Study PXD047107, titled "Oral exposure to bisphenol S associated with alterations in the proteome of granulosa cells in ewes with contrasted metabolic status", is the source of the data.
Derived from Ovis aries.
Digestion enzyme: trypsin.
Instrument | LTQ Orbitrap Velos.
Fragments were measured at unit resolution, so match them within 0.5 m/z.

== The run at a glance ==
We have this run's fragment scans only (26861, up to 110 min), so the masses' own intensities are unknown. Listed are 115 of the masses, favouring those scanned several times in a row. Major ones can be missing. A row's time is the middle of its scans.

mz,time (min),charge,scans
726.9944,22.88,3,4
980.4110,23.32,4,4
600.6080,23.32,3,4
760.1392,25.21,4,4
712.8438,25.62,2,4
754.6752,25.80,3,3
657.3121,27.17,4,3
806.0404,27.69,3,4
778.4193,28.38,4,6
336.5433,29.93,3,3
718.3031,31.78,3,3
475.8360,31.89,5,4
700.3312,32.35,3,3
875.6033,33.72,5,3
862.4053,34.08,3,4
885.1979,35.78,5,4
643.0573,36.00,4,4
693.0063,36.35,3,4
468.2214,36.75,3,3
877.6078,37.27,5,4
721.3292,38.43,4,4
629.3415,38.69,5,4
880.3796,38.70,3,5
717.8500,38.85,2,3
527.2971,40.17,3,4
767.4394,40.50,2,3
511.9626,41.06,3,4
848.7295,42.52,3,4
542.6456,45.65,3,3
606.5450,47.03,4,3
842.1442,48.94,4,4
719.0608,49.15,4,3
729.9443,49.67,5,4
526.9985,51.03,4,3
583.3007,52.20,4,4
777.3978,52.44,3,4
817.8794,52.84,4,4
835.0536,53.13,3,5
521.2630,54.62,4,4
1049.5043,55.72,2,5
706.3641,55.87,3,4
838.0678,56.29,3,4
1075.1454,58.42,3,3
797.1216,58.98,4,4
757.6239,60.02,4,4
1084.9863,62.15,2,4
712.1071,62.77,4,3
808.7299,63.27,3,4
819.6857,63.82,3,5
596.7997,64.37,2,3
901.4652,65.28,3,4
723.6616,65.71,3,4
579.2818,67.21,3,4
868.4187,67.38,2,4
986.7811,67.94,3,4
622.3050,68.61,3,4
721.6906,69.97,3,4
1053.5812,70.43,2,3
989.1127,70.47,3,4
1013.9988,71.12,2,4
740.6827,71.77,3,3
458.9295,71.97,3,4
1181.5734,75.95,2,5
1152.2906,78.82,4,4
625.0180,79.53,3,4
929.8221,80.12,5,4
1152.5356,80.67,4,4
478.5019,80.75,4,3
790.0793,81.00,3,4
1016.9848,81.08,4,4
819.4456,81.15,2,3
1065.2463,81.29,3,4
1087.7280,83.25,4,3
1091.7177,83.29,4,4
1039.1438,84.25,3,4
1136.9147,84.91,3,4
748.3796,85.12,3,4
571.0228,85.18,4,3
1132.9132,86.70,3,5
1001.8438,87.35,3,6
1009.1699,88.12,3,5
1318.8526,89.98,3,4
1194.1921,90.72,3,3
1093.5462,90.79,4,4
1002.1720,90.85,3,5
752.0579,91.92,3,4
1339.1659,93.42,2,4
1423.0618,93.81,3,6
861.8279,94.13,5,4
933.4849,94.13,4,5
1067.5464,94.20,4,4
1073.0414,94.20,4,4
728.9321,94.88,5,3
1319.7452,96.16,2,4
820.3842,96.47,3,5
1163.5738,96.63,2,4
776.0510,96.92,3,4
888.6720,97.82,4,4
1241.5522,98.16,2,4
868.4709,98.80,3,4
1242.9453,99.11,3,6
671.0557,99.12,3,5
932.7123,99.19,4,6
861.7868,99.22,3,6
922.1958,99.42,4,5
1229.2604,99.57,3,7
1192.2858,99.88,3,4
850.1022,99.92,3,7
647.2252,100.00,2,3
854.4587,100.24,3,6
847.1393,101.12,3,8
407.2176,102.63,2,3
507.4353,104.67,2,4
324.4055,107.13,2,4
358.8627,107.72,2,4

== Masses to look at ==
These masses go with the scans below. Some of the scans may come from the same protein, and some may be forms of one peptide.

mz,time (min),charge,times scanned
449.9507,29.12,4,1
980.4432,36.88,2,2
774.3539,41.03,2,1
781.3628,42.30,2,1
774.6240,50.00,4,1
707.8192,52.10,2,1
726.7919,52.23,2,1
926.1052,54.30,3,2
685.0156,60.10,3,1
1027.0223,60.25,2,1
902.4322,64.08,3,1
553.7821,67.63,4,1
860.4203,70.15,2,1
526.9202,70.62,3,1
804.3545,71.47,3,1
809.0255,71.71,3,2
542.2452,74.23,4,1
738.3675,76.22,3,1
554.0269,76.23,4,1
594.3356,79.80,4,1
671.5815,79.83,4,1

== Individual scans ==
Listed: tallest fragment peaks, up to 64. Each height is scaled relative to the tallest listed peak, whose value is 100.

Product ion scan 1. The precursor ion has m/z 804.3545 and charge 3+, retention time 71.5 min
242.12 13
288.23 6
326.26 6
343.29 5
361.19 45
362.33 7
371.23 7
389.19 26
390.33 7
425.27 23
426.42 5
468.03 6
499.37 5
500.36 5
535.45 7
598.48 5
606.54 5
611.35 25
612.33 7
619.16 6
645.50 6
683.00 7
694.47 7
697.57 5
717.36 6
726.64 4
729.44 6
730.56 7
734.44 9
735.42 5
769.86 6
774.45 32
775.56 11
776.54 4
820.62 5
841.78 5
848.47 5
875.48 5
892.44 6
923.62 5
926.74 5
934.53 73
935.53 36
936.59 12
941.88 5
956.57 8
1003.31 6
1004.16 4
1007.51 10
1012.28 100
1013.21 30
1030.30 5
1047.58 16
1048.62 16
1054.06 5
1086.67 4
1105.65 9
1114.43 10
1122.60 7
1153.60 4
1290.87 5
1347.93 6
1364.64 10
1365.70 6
Peak identities:
m/z 288.23: y2
m/z 425.27: y3
m/z 611.35: y4
m/z 774.45: y5
m/z 934.53: y6
m/z 1047.58: y7
m/z 645.50: y9^2+
m/z 1012.28: y15^2+
m/z 1114.43: y17^2+
m/z 242.12: b3
m/z 389.19: b4
m/z 729.44: b7
m/z 892.44: b8
m/z 1007.51: b9
m/z 1122.60: b10
m/z 1364.64: b12
m/z 683.00: b12^2+
m/z 1153.60: y18-H2O^2+
m/z 371.23: b4-H2O
m/z 875.48: b8-NH3
m/z 361.19: a4
m/z 390.33: b4 iso1
m/z 426.42: y3 iso1
m/z 612.33: y4 iso1
m/z 775.56: y5 iso1
m/z 935.53: y6 iso1
m/z 1365.70: b12 iso1
Call: SPGFPNEYDDNQIC[Carbamidomethyl]YWHIR
Probability correct: 99%
Protein: Telomere-associated protein RIF1 (JEQ12_009609, A0A836AGC2)

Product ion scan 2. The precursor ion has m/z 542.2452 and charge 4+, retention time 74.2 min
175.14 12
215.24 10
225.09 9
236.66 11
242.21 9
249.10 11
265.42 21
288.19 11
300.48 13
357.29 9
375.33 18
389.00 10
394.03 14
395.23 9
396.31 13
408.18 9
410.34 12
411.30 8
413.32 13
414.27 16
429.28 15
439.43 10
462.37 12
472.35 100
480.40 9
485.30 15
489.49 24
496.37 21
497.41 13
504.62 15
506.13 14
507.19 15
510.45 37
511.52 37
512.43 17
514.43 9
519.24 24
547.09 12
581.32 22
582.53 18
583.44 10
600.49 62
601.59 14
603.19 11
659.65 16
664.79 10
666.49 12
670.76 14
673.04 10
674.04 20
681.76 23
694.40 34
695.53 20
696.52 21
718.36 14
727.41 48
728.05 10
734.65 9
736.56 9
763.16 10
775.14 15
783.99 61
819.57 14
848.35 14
Peak identities:
m/z 175.14: y1
m/z 288.19: y2
m/z 375.33: y3
m/z 472.35: y4
m/z 600.49: y6
m/z 489.49: b8^2+
m/z 727.41: b12^2+
m/z 783.99: b13^2+
m/z 819.57: b14^2+
m/z 357.29: y3-H2O or y7^2+
m/z 601.59: y6 iso1
Call: EHINLGC[Carbamidomethyl]DVDFDIAGPSIR, carrying a calcium ion in place of two protons (+37.947 Da) at an undetermined site
Probability correct: 90%
Protein: Non-selective voltage-gated ion channel VDAC1 (VDAC1, A0A6P7EFR0)

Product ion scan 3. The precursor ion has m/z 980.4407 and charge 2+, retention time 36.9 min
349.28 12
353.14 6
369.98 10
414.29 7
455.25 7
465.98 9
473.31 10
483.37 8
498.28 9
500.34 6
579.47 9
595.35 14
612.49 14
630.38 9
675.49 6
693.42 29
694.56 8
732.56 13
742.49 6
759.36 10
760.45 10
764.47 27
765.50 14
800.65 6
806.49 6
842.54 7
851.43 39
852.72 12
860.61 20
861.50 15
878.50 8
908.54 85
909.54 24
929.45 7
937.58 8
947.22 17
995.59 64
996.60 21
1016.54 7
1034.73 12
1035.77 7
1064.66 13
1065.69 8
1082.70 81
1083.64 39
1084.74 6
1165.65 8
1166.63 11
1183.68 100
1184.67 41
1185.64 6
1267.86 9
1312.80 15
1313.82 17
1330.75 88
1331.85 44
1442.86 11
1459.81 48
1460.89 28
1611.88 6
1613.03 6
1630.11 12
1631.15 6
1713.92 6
Peak identities:
m/z 349.28: y3
m/z 579.47: y5
m/z 693.42: y6
m/z 764.47: y7
m/z 851.43: y8
m/z 908.54: y9
m/z 995.59: y10
m/z 498.28: y10^2+
m/z 1082.70: y11
m/z 1183.68: y12
m/z 1330.75: y13
m/z 1459.81: y14
m/z 630.38: b6
m/z 878.50: b8
m/z 675.49: y6-H2O
m/z 1064.66: y11-H2O
m/z 1165.65: y12-H2O
m/z 1166.63: y12-NH3
m/z 1312.80: y13-H2O
m/z 483.37: b5-H2O
m/z 612.49: b6-H2O
m/z 759.36: b7-H2O
m/z 860.61: b8-H2O
m/z 473.31: a5
m/z 694.56: y6 iso1
m/z 765.50: y7 iso1
m/z 909.54: y9 iso1
m/z 996.60: y10 iso1
m/z 1065.69: y11-H2O iso1
m/z 1083.64: y11 iso1
m/z 1184.67: y12 iso1
m/z 1331.85: y13 iso1
m/z 1460.89: y14 iso1
Call: SENGLEFTSSGSANTETTK
Probability correct: 99%
Protein: Non-selective voltage-gated ion channel VDAC1 (VDAC1, A0A6P7EFR0)

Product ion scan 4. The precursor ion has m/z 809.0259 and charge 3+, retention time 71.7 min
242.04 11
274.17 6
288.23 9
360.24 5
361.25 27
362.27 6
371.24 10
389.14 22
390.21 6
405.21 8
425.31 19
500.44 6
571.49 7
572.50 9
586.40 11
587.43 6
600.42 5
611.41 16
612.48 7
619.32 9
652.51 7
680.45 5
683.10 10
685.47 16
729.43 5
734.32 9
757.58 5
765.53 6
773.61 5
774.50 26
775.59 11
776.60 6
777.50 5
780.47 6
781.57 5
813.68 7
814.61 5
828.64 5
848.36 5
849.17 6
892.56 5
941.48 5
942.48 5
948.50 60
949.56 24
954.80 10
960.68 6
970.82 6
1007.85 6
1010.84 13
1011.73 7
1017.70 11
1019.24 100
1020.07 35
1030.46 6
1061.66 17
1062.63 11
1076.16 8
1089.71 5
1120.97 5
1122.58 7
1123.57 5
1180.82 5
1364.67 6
Against scan 1, this peptide measures about 14.01 Da heavier. Shared peaks include that scan's b8, b10, b12, b12^2+, y2, y3, y4 and y5. Moved by the same mass, divided by the ion's charge: that scan's y6 to 948.50, y7 to 1061.66, y9^2+ to 652.51, y15^2+ to 1019.24, y17^2+ to 1120.97.
Peak identities:
m/z 288.23: y2
m/z 425.31: y3
m/z 611.41: y4
m/z 774.50: y5
m/z 948.50: y6
m/z 1061.66: y7
m/z 652.51: y9^2+
m/z 849.17: y12^2+
m/z 1019.24: y15^2+
m/z 1120.97: y17^2+
m/z 242.04: b3
m/z 389.14: b4
m/z 600.42: b6
m/z 729.43: b7
m/z 892.56: b8
m/z 1122.58: b10
m/z 1364.67: b12
m/z 683.10: b12^2+
m/z 371.24: b4-H2O
m/z 361.25: a4
m/z 390.21: b4 iso1
m/z 612.48: y4 iso1
m/z 775.59: y5 iso1
m/z 949.56: y6 iso1
m/z 1062.63: y7 iso1
m/z 1123.57: b10 iso1
Call: SPGFPNEYDDNQIC[Propionamide]YWHIR
Probability correct: 90%
Protein: Telomere-associated protein RIF1 (JEQ12_009609, A0A836AGC2)

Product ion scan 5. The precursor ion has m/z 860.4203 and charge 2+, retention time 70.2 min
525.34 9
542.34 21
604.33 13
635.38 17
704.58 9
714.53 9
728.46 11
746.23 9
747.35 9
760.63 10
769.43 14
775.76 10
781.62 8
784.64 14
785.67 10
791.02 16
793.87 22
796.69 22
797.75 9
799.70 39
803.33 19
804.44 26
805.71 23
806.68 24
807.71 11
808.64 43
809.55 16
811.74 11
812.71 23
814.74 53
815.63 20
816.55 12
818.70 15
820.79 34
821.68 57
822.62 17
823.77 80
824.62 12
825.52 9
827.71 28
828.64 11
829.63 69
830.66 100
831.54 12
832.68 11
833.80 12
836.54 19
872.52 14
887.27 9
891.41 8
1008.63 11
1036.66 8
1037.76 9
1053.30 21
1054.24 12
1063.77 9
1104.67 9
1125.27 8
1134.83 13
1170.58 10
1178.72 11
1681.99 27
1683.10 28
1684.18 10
Peak identities: no assignments
Call: no reliable match

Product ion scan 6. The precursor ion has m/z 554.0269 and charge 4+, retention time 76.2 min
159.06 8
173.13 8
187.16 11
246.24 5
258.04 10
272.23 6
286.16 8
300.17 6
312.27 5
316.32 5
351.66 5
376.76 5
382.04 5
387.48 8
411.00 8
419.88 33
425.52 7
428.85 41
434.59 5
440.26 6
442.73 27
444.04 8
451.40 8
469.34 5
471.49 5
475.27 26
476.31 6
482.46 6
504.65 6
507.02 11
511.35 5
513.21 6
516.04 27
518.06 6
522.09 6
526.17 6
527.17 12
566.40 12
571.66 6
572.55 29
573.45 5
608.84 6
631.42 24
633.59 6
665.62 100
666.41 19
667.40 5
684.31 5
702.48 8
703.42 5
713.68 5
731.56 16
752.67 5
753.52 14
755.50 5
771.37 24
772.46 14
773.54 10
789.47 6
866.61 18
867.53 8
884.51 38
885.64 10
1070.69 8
Peak identities:
m/z 312.27: y2
m/z 475.27: y3
m/z 631.42: y5
m/z 316.32: y5^2+
m/z 702.48: y6
m/z 451.40: y8^2+
m/z 516.04: y9^2+
m/z 572.55: y10^2+
m/z 665.62: y11^2+
m/z 444.04: y11^3+
m/z 173.13: b2
m/z 286.16: b3
m/z 684.31: b6
m/z 771.37: b7
m/z 884.51: b8
m/z 442.73: b8^2+
m/z 1070.69: b9
m/z 755.50: y7-H2O
m/z 507.02: y9-H2O^2+
m/z 159.06: immonium W
m/z 476.31: y3 iso1
m/z 703.42: y6 iso1
m/z 772.46: b7 iso1
m/z 885.64: b8 iso1
Call: N[Deamidated]GIFHNSIWLEQAAGVYHR
Probability correct: 95%
Protein: Telomere-associated protein RIF1 (JEQ12_009609, A0A836AGC2)

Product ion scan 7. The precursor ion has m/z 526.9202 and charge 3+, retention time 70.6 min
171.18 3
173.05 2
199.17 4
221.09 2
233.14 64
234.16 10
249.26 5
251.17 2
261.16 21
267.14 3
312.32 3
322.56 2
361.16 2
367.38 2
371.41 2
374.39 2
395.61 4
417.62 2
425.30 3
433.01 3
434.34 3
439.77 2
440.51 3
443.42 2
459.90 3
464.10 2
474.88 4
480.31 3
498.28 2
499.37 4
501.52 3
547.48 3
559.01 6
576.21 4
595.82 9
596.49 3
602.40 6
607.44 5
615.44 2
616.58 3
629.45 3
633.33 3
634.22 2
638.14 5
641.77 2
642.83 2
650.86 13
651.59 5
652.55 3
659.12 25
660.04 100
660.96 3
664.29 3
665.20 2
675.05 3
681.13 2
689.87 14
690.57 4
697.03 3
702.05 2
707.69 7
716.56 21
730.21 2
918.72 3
Peak identities: no assignments
Call: no confident match

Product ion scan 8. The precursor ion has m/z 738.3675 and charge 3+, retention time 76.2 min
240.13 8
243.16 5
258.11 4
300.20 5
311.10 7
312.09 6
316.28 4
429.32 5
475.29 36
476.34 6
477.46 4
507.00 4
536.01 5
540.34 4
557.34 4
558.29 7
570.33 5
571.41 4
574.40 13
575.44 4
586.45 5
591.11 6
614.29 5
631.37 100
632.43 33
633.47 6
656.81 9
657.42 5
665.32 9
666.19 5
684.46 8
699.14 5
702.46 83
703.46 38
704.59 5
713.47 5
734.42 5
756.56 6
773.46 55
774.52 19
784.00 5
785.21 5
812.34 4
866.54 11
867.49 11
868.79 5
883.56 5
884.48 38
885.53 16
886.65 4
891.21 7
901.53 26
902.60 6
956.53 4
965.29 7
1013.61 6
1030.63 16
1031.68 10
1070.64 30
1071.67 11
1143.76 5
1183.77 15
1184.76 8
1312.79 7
Same neutral mass as scan 6, in a different charge state and at about the same time. Shared peaks include scan 6's b8, b9, y3, y5, y5^2+, y6 and y11^2+.
Peak identities:
m/z 475.29: y3
m/z 574.40: y4
m/z 631.37: y5
m/z 316.28: y5^2+
m/z 702.46: y6
m/z 773.46: y7
m/z 901.53: y8
m/z 1030.63: y9
m/z 1143.76: y10
m/z 665.32: y11^2+
m/z 891.21: y15^2+
m/z 570.33: b5
m/z 884.48: b8
m/z 1070.64: b9
m/z 536.01: b9^2+
m/z 1183.77: b10
m/z 1312.79: b11
m/z 656.81: b11^2+
m/z 557.34: y4-NH3
m/z 883.56: y8-H2O
m/z 1013.61: y9-NH3
m/z 866.54: b8-H2O
m/z 684.46: b6 or y6-H2O
m/z 476.34: y3 iso1
m/z 575.44: y4 iso1
m/z 632.43: y5 iso1
m/z 703.46: y6 iso1
m/z 774.52: y7 iso1
m/z 885.53: b8 iso1
m/z 902.60: y8 iso1
m/z 1031.68: y9 iso1
m/z 1071.67: b9 iso1
m/z 1184.76: b10 iso1
Call: N[Deamidated]GIFHNSIWLEQAAGVYHR
Probability correct: 90%
Protein: Telomere-associated protein RIF1 (JEQ12_009609, A0A836AGC2)

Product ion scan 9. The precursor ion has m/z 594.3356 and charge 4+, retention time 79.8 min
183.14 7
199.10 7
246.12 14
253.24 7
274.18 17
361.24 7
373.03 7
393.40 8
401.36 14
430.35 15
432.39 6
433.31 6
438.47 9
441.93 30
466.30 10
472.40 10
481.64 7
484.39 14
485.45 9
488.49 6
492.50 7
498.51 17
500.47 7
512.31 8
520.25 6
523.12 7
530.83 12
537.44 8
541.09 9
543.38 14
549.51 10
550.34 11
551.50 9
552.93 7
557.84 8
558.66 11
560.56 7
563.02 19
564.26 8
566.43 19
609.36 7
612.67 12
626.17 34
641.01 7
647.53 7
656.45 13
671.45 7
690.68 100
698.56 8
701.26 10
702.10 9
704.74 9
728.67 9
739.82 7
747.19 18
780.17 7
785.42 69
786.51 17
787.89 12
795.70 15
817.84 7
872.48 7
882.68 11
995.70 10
Peak identities:
m/z 401.36: y3
m/z 472.40: y4
m/z 543.38: y5
m/z 882.68: y8
m/z 626.17: y11^2+
m/z 690.68: y12^2+
m/z 701.26: y18^3+
m/z 274.18: b2
m/z 430.35: b3
m/z 995.70: b8
m/z 563.02: b9^2+
m/z 612.67: b10^2+
m/z 246.12: a2
m/z 393.40: b6^2+ or y7^2+
m/z 441.93: b7^2+ or y8^2+
m/z 530.83: y14^3+ or b13^3+
m/z 656.45: y6 or b5
m/z 747.19: y13^2+ or b12^2+
m/z 785.42: y7 or b6
m/z 795.70: y14^2+ or b13^2+
Call: SWRPEEPIEVIRPEIAALIR
Probability correct: 99%
Protein: Glutathione peroxidase 8 (putative) (GPX8, A0AC11BKX5)

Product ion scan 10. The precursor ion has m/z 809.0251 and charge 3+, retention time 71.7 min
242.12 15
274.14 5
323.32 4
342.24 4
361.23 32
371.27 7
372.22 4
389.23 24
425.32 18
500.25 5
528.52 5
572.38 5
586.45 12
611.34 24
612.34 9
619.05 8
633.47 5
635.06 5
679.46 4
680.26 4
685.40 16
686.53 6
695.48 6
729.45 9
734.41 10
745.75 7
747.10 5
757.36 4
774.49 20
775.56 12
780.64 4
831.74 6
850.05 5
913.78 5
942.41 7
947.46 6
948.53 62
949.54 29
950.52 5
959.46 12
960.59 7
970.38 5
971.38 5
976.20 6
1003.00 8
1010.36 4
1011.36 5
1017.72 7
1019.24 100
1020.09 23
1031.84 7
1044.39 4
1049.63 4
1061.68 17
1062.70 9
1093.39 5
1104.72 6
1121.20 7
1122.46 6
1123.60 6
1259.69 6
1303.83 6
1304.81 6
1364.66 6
Same precursor as scan 4 and at about the same time. The peaks in common include scan 4's b12, y3, y4, y5, y6, y7, y15^2+ and y17^2+.
Peak identities:
m/z 425.32: y3
m/z 611.34: y4
m/z 774.49: y5
m/z 948.53: y6
m/z 1061.68: y7
m/z 1303.83: y9
m/z 1019.24: y15^2+
m/z 1121.20: y17^2+
m/z 242.12: b3
m/z 389.23: b4
m/z 729.45: b7
m/z 1122.46: b10
m/z 1364.66: b12
m/z 371.27: b4-H2O
m/z 361.23: a4
m/z 572.38: a6
m/z 612.34: y4 iso1
m/z 775.56: y5 iso1
m/z 949.54: y6 iso1
m/z 1062.70: y7 iso1
m/z 1304.81: y9 iso1
Call: SPGFPNEYDDNQIC[Propionamide]YWHIR
Probability correct: 90%
Protein: Telomere-associated protein RIF1 (JEQ12_009609, A0A836AGC2)

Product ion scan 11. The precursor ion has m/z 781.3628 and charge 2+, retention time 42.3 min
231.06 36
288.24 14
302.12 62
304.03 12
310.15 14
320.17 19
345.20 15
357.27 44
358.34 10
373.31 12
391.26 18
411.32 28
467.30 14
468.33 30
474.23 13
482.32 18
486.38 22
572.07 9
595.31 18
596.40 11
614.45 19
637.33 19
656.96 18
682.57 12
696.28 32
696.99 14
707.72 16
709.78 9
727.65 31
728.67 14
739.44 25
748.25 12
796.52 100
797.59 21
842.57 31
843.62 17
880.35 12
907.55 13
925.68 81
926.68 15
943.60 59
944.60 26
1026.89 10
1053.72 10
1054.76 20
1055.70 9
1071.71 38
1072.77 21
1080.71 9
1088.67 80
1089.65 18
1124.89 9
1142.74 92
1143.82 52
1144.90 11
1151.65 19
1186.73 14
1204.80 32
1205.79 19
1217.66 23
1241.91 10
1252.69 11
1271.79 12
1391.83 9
Peak identities:
m/z 310.15: y2
m/z 411.32: y3
m/z 482.32: y4
m/z 595.31: y5
m/z 682.57: y6
m/z 739.44: y7
m/z 796.52: y8
m/z 925.68: y9
m/z 1088.67: y10
m/z 1217.66: y11
m/z 1391.83: y12
m/z 696.28: y12^2+
m/z 345.20: b3
m/z 474.23: b4
m/z 637.33: b5
m/z 880.35: b8
m/z 1151.65: b11
m/z 1252.69: b12
m/z 907.55: y9-H2O
m/z 797.59: y8 iso1
m/z 926.68: y9 iso1
m/z 1089.65: y10 iso1
Call: AVC[Propionamide]EYEGGSLATYK
Probability correct: 90%
Protein: Telomere-associated protein RIF1 (JEQ12_009609, A0A836AGC2)

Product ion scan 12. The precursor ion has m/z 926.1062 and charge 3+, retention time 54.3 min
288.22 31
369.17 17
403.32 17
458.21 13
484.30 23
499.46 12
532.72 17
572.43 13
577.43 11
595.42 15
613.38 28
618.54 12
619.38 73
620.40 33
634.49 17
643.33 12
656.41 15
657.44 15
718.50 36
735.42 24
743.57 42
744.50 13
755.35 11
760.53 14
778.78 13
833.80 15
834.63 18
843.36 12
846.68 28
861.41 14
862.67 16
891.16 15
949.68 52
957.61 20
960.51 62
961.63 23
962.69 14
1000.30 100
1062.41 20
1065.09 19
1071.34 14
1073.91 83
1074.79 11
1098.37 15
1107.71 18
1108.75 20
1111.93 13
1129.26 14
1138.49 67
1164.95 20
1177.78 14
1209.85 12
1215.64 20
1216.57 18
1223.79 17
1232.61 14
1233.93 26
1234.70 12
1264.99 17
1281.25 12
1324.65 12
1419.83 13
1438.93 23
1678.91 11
Peak identities:
m/z 577.43: y5
m/z 634.49: y6
m/z 735.42: y7
m/z 755.35: y14^2+
m/z 833.80: y16^2+
m/z 862.67: y17^2+
m/z 949.68: y19^2+
m/z 1000.30: y20^2+
m/z 1073.91: y21^2+
m/z 1138.49: y22^2+
m/z 1264.99: b25^2+
m/z 1129.26: y22-H2O^2+
m/z 613.38: b6-H2O
m/z 861.41: b8-H2O
Call: SEN[Deamidated]GLEFTSSGSANTETTKVTGSLETK
Probability correct: 50%
Runners-up: SENGLEFTSSGSAN[Deamidated]TETTKVTGSLETK - 35%
Protein: Non-selective voltage-gated ion channel VDAC1 (VDAC1, A0A6P7EFR0)

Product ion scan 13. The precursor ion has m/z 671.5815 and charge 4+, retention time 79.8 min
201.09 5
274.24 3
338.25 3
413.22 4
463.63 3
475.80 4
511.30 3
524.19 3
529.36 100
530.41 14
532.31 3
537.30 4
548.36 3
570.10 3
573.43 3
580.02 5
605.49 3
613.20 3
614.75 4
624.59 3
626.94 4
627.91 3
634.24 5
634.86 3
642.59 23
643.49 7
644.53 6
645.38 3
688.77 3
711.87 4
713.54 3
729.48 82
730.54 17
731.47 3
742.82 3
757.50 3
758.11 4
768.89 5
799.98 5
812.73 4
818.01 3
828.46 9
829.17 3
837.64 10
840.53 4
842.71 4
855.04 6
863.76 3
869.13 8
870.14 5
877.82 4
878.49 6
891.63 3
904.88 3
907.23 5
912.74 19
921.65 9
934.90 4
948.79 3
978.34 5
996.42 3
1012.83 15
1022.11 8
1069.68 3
Peak identities: no assignments
Call: unknown

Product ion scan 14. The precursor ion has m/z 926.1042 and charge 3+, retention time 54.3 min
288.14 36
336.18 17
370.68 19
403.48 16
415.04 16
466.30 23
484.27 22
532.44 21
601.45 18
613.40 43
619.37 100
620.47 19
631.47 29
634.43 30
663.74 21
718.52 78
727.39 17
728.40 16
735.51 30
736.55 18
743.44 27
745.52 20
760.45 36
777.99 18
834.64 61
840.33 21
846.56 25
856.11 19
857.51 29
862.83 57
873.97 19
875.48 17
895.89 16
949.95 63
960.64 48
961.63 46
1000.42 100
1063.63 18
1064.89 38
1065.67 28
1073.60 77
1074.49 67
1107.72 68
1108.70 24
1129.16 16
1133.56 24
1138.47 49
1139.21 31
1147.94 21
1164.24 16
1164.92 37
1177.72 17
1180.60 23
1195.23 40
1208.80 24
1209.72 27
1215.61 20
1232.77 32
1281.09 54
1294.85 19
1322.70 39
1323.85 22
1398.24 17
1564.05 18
Peak identities:
m/z 634.43: y6
m/z 735.51: y7
m/z 1063.63: y10
m/z 532.44: y10^2+
m/z 1164.92: y11
m/z 862.83: y17^2+
m/z 949.95: y19^2+
m/z 1000.42: y20^2+
m/z 1138.47: y22^2+
m/z 1195.23: y23^2+
m/z 1281.09: y25^2+
m/z 857.51: b17^2+
m/z 484.27: b5-NH3
m/z 613.40: b6-NH3
m/z 760.45: b7-NH3
m/z 834.64: y8 or y16^2+
m/z 736.55: y7 iso1
Call: SENGLEFTSSGSAN[Deamidated]TETTKVTGSLETK
Probability correct: 45%
Runners-up: SEN[Deamidated]GLEFTSSGSANTETTKVTGSLETK - 30%
Protein: Non-selective voltage-gated ion channel VDAC1 (VDAC1, A0A6P7EFR0), if the peptide is right

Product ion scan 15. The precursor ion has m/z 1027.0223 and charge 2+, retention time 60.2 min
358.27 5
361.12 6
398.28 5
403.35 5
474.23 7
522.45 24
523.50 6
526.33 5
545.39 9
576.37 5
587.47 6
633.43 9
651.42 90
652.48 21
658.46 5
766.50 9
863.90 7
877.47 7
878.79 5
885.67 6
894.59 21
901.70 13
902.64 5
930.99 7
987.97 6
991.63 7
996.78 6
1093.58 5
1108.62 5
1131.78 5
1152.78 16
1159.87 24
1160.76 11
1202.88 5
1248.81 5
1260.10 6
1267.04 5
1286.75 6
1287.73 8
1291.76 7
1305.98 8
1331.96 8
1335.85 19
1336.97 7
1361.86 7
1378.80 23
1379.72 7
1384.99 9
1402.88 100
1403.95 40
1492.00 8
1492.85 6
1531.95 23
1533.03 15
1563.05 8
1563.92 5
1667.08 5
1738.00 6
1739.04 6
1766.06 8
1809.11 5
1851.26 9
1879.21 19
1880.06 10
Peak identities:
m/z 522.45: y4
m/z 651.42: y5
m/z 766.50: y6
m/z 894.59: y7
m/z 1152.78: y9
m/z 545.39: b6
m/z 658.46: b7
m/z 901.70: b9
m/z 1159.87: b11
m/z 1287.73: b12
m/z 1402.88: b13
m/z 1531.95: b14
m/z 1766.06: b16
m/z 1879.21: b17
m/z 633.43: y5-H2O
m/z 877.47: y7-NH3
m/z 1291.76: y10-NH3
m/z 1378.80: y11-NH3
m/z 1492.00: y12-NH3
m/z 1563.05: y13-NH3
m/z 1384.99: b13-H2O
m/z 1131.78: a11
m/z 1738.00: a16
m/z 523.50: y4 iso1
m/z 652.48: y5 iso1
m/z 902.64: b9 iso1
m/z 1160.76: b11 iso1
m/z 1379.72: y11-NH3 iso1
m/z 1403.95: b13 iso1
m/z 1492.85: y12-NH3 iso1
m/z 1533.03: b14 iso1
m/z 1563.92: y13-NH3 iso1
m/z 1880.06: b17 iso1
Call: LAAAFAISREEQDEYALR
Probability correct: 99%
Protein: Trifunctional enzyme subunit beta, mitochondrial (JEQ12_013716, A0A6P3E9R6)

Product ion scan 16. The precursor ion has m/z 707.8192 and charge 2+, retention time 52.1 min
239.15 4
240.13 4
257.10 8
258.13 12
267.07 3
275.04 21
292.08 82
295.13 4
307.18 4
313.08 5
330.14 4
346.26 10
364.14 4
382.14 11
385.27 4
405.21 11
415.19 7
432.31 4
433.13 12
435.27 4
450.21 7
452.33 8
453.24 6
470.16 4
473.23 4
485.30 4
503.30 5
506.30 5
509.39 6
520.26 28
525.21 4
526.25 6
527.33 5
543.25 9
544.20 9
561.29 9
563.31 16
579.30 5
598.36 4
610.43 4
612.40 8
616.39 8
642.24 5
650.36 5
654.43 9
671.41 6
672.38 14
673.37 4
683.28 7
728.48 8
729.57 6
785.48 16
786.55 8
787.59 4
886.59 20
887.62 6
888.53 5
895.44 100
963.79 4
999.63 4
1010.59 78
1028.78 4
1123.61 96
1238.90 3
Peak identities:
m/z 452.33: y4
m/z 612.40: y5
m/z 683.28: y6
m/z 895.44: y8
m/z 1010.59: y9
m/z 1123.61: y10
m/z 292.08: b2
m/z 405.21: b3
m/z 520.26: b4
m/z 435.27: y4-NH3
m/z 275.04: b2-NH3
m/z 503.30: b4-NH3
m/z 785.48: b7-H2O
m/z 786.55: b7-H2O iso1
Call: YQIDPDAC[Carbamidomethyl]FSAK
Probability correct: 99%
Protein: Non-selective voltage-gated ion channel VDAC1 (VDAC1, A0A6P7EFR0)

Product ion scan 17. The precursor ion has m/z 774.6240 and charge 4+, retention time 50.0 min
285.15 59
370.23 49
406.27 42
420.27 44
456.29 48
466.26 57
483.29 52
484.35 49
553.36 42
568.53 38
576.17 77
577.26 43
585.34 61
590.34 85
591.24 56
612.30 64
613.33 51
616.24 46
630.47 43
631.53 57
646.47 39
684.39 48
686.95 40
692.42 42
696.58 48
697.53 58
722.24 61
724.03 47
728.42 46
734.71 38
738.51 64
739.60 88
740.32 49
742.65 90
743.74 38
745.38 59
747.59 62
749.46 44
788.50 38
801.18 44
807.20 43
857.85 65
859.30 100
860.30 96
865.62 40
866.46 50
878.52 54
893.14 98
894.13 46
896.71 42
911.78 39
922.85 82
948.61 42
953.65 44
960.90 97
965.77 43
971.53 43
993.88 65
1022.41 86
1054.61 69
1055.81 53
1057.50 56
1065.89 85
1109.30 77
Peak identities:
m/z 466.26: y3
m/z 953.65: y8
m/z 1054.61: y9
m/z 807.20: y14^2+
m/z 993.88: y18^2+
m/z 1065.89: y20^2+
m/z 878.52: b8
m/z 971.53: b19^2+
m/z 1109.30: y21^2+ or b11
m/z 1055.81: y9 iso1
Call: SENGLEFTSSGSANTETTKVTGSLETKYR selected as M+1
Probability correct: 30%
Runners-up: SENGLEFTSSGSAN[Deamidated]TETTKVTGSLETKYR - 20%; SEN[Deamidated]GLEFTSSGSANTETTKVTGSLETKYR - 15%
Protein: Non-selective voltage-gated ion channel VDAC1 (VDAC1, A0A6P7EFR0), if the peptide is right

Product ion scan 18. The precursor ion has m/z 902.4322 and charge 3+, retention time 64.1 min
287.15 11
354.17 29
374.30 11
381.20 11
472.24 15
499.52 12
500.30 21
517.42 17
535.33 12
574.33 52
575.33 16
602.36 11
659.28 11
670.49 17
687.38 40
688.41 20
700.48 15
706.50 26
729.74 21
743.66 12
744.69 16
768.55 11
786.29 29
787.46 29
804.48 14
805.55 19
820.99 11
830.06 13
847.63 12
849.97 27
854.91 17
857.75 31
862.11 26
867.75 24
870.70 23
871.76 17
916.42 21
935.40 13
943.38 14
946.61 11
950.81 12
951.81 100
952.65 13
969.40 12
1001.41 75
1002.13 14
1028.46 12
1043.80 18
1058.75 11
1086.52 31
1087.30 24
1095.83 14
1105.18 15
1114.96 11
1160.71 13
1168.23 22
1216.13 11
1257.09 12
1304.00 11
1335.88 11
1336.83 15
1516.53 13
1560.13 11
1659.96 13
Peak identities:
m/z 706.50: y6
m/z 729.74: y14^2+
m/z 916.42: y18^2+
m/z 951.81: y19^2+
m/z 1001.41: y20^2+
m/z 1086.52: y22^2+
m/z 535.33: b5
m/z 804.48: b8
m/z 946.61: b10
m/z 1114.96: b23^2+
m/z 574.33: b6-H2O
m/z 687.38: b7-H2O
m/z 786.29: b8-H2O
m/z 787.46: b8-NH3
m/z 354.17: b4-H2O or y6^2+
m/z 575.33: b6-H2O iso1
m/z 688.41: b7-H2O iso1
Call: EGGQYGLVAAC[Carbamidomethyl]AAGGQGHAMIVEAYPK
Probability correct: 90%
Protein: Trifunctional enzyme subunit beta, mitochondrial (JEQ12_013716, A0A6P3E9R6)

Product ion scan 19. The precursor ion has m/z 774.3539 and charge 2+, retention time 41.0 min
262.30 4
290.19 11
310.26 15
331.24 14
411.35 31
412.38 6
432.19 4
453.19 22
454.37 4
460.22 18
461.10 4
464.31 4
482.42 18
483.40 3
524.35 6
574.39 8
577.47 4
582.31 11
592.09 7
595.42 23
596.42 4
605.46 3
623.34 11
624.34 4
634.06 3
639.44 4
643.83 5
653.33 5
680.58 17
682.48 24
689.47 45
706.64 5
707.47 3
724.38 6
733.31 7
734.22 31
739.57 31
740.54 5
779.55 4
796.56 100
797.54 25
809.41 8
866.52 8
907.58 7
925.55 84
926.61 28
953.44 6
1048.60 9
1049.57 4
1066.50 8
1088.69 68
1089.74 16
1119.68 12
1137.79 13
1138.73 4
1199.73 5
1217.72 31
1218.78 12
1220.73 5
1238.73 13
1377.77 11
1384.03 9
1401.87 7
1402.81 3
Compared with scan 11, the neutral mass is about 14.02 Da lighter. The peaks in common include scan 11's y4, y5, y6, y7, y8, y9, y10 and y11. Shifted by that mass: that scan's b3 to 331.24, b4 to 460.22, b5 to 623.34, b8 to 866.52, b11 to 1137.79.
Peak identities:
m/z 310.26: y2
m/z 411.35: y3
m/z 482.42: y4
m/z 595.42: y5
m/z 682.48: y6
m/z 739.57: y7
m/z 796.56: y8
m/z 925.55: y9
m/z 1088.69: y10
m/z 1217.72: y11
m/z 1377.77: y12
m/z 689.47: y12^2+
m/z 331.24: b3
m/z 460.22: b4
m/z 623.34: b5
m/z 809.41: b7
m/z 866.52: b8
m/z 953.44: b9
m/z 1066.50: b10
m/z 1137.79: b11
m/z 1238.73: b12
m/z 464.31: y4-H2O
m/z 577.47: y5-H2O
m/z 779.55: y8-NH3
m/z 907.58: y9-H2O
m/z 1199.73: y11-H2O
m/z 680.58: y12-H2O^2+
m/z 605.46: b5-H2O
m/z 1048.60: b10-H2O
m/z 1119.68: b11-H2O
m/z 1220.73: b12-H2O
m/z 724.38: a6
m/z 412.38: y3 iso1
m/z 461.10: b4 iso1
m/z 483.40: y4 iso1
m/z 596.42: y5 iso1
m/z 624.34: b5 iso1
m/z 740.54: y7 iso1
m/z 797.54: y8 iso1
m/z 926.61: y9 iso1
m/z 1089.74: y10 iso1
m/z 1138.73: b11 iso1
m/z 1218.78: y11 iso1
Call: AVC[Carbamidomethyl]EYEGGSLATYK
Probability correct: 99%
Protein: Telomere-associated protein RIF1 (JEQ12_009609, A0A836AGC2)

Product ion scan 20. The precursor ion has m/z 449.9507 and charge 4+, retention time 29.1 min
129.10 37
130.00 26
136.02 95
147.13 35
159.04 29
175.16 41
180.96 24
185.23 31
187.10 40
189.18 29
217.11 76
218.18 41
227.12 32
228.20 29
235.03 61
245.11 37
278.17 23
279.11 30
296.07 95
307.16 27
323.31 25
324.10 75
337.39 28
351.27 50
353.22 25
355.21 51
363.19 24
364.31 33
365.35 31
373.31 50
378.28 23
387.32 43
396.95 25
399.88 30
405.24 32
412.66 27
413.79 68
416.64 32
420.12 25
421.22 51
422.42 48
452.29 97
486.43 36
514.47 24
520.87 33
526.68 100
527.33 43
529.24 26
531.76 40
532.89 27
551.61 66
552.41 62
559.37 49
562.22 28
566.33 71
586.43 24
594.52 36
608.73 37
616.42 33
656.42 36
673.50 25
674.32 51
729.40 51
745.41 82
Peak identities:
m/z 147.13: y1
m/z 218.18: y2
m/z 355.21: y3
m/z 452.29: y4
m/z 566.33: y5
m/z 729.40: y6
m/z 526.68: y8^2+
m/z 562.22: y9^2+
m/z 217.11: b2
m/z 187.10: b3^2+
m/z 559.37: b4
m/z 674.32: b5
m/z 745.41: b6
m/z 616.42: b9^2+
m/z 673.50: b10^2+
m/z 129.10: y1-H2O
m/z 189.18: a2
m/z 373.31: b3 or b6^2+
m/z 136.02: immonium Y
m/z 159.04: immonium W
Call: SERWDAYC[Carbamidomethyl]YNPHAK
Probability correct: 99%
Protein: Telomere-associated protein RIF1 (JEQ12_009609, A0A836AGC2)

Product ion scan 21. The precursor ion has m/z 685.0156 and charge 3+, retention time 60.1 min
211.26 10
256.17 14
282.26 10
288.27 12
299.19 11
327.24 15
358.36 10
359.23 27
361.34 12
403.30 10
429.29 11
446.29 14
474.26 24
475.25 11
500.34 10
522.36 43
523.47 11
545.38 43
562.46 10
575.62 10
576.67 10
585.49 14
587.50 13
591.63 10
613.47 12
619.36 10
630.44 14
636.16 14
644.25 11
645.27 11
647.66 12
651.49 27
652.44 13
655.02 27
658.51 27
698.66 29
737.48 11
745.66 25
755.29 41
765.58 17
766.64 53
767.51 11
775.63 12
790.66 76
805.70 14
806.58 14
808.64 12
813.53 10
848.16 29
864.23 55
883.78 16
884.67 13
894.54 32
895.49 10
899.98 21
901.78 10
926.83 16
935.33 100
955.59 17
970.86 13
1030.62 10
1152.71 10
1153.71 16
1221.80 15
Same neutral mass as scan 15, at another charge and at about the same time. Recurring here: that scan's b6, b7, b9, y4, y5, y7 and y9.
Peak identities:
m/z 288.27: y2
m/z 359.23: y3
m/z 522.36: y4
m/z 651.49: y5
m/z 894.54: y7
m/z 1152.71: y9
m/z 655.02: y10^2+
m/z 698.66: y11^2+
m/z 755.29: y12^2+
m/z 790.66: y13^2+
m/z 864.23: y14^2+
m/z 935.33: y16^2+
m/z 970.86: y17^2+
m/z 647.66: y17^3+
m/z 256.17: b3
m/z 327.24: b4
m/z 474.26: b5
m/z 545.38: b6
m/z 658.51: b7
m/z 901.78: b9
m/z 1030.62: b10
m/z 848.16: b15^2+
m/z 883.78: b16^2+
m/z 766.64: b14^2+ or y6
m/z 475.25: b5 iso1
m/z 523.47: y4 iso1
m/z 652.44: y5 iso1
m/z 895.49: y7 iso1
Call: LAAAFAISREEQDEYALR
Probability correct: 99%
Protein: Trifunctional enzyme subunit beta, mitochondrial (JEQ12_013716, A0A6P3E9R6)

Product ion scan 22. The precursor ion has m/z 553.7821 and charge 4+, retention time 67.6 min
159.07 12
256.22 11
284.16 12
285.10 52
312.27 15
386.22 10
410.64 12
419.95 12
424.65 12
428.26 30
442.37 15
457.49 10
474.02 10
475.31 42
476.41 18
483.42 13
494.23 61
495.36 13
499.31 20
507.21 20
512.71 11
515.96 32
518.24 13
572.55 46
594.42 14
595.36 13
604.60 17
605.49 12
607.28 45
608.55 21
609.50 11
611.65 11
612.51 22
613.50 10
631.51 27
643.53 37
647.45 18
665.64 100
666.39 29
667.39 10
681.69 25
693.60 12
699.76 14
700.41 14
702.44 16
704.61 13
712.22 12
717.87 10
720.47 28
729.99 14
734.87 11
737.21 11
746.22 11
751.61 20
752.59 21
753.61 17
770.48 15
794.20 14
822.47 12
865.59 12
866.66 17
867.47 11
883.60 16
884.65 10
Compared with scan 6, the neutral mass is about 0.98 Da lighter. The peaks in common include scan 6's y2, y3, y5, y6, y9^2+, y10^2+ and y11^2+.
Peak identities:
m/z 312.27: y2
m/z 475.31: y3
m/z 631.51: y5
m/z 702.44: y6
m/z 515.96: y9^2+
m/z 572.55: y10^2+
m/z 665.64: y11^2+
m/z 822.47: y14^2+
m/z 643.53: y16^3+
m/z 770.48: b7
m/z 720.47: b12^2+
m/z 666.39: b6-NH3
m/z 865.59: b8-H2O
m/z 285.10: b3 or b5^2+
m/z 883.60: b8 or y8-H2O
m/z 159.07: immonium W
m/z 667.39: b6-NH3 iso1
Call: NGIFHNSIWLEQAAGVYHR
Probability correct: 99%
Protein: Telomere-associated protein RIF1 (JEQ12_009609, A0A836AGC2)

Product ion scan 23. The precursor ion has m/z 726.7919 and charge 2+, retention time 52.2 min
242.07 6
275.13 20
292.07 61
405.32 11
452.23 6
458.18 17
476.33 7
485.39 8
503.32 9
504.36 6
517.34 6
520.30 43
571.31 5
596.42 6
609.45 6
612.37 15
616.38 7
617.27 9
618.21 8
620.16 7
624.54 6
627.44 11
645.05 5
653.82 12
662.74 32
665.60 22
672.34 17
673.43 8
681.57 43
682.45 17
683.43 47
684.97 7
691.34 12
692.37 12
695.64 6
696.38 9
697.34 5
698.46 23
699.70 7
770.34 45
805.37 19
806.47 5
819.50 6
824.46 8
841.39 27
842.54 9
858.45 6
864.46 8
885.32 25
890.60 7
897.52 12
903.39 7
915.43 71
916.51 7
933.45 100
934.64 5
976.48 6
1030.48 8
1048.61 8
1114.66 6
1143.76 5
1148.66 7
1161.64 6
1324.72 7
Compared with scan 16, the neutral mass is about 37.95 Da heavier. Shared peaks include scan 16's b2, b3, b4, y4, y5 and y6. Moved by the same mass: scan 16's y8 to 933.45, y10 to 1161.64.
Peak identities:
m/z 452.23: y4
m/z 612.37: y5
m/z 683.43: y6
m/z 933.45: y8
m/z 1161.64: y10
m/z 292.07: b2
m/z 405.32: b3
m/z 520.30: b4
m/z 617.27: b5
m/z 770.34: b6
m/z 841.39: b7
m/z 915.43: y8-H2O
m/z 1030.48: y9-H2O
m/z 275.13: b2-NH3
m/z 503.32: b4-NH3
m/z 824.46: b7-NH3
m/z 842.54: b7 iso1
m/z 916.51: y8-H2O iso1
m/z 934.64: y8 iso1
Call: YQIDPDAC[Carbamidomethyl]FSAK plus a calcium ion in place of two protons (+37.947 Da), site not determined
Probability correct: 90%
Protein: Non-selective voltage-gated ion channel VDAC1 (VDAC1, A0A6P7EFR0)

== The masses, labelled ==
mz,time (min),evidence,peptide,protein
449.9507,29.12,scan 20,SERWDAYC[Carbamidomethyl]YNPHAK,Telomere-associated protein RIF1 (A0A836AGC2)
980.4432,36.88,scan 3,SENGLEFTSSGSANTETTK,VDAC1
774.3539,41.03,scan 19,AVC[Carbamidomethyl]EYEGGSLATYK,Telomere-associated protein RIF1 (A0A836AGC2)
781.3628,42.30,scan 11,AVC[Propionamide]EYEGGSLATYK,Telomere-associated protein RIF1 (A0A836AGC2)
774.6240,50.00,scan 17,SENGLEFTSSGSANTETTKVTGSLETKYR selected as M+1 (only a guess),"VDAC1, if the peptide is right"
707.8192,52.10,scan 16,YQIDPDAC[Carbamidomethyl]FSAK,VDAC1
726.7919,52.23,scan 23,"YQIDPDAC[Carbamidomethyl]FSAK and a calcium ion in place of two protons (+37.947 Da), position not fixed by the fragments",VDAC1
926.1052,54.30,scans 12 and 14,SEN[Deamidated]GLEFTSSGSANTETTKVTGSLETK (site uncertain),VDAC1
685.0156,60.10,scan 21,LAAAFAISREEQDEYALR,"Trifunctional enzyme subunit beta, mitochondrial (A0A6P3E9R6)"
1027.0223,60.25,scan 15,LAAAFAISREEQDEYALR,"Trifunctional enzyme subunit beta, mitochondrial (A0A6P3E9R6)"
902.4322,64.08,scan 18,EGGQYGLVAAC[Carbamidomethyl]AAGGQGHAMIVEAYPK,"Trifunctional enzyme subunit beta, mitochondrial (A0A6P3E9R6)"
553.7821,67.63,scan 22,NGIFHNSIWLEQAAGVYHR,Telomere-associated protein RIF1 (A0A836AGC2)
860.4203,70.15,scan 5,not assigned,-
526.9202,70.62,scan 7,not assigned,-
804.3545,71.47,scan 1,SPGFPNEYDDNQIC[Carbamidomethyl]YWHIR,Telomere-associated protein RIF1 (A0A836AGC2)
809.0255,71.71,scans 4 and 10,SPGFPNEYDDNQIC[Propionamide]YWHIR,Telomere-associated protein RIF1 (A0A836AGC2)
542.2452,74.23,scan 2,EHINLGC[Carbamidomethyl]DVDFDIAGPSIR with a calcium ion in place of two protons (+37.947 Da); the site is not settled,VDAC1
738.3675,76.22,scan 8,N[Deamidated]GIFHNSIWLEQAAGVYHR,Telomere-associated protein RIF1 (A0A836AGC2)
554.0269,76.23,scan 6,N[Deamidated]GIFHNSIWLEQAAGVYHR,Telomere-associated protein RIF1 (A0A836AGC2)
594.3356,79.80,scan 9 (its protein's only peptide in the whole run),SWRPEEPIEVIRPEIAALIR,GPX8 (rests on one peptide)
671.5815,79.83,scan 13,not assigned,-

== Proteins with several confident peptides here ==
- Scans 1, 4, 6, 8, 10, 11, 19, 20 and 22: 4 peptides of Telomere-associated protein RIF1 (JEQ12_009609, A0A836AGC2). These scans cover residues 22-40, 56-69, 120-133 and 148-166 of its 2856 residues.
- Scans 2, 3, 12, 16 and 23: 4 peptides of Non-selective voltage-gated ion channel VDAC1 (VDAC1, A0A6P7EFR0). These scans cover residues 35-61, 121-139 and 225-236 of its 283 residues. Scans 14 and 17 may belong here too.
- Scans 15, 18 and 21: 2 peptides of Trifunctional enzyme subunit beta, mitochondrial (JEQ12_013716, A0A6P3E9R6). These scans cover residues 231-248 and 449-475 of its 475 residues.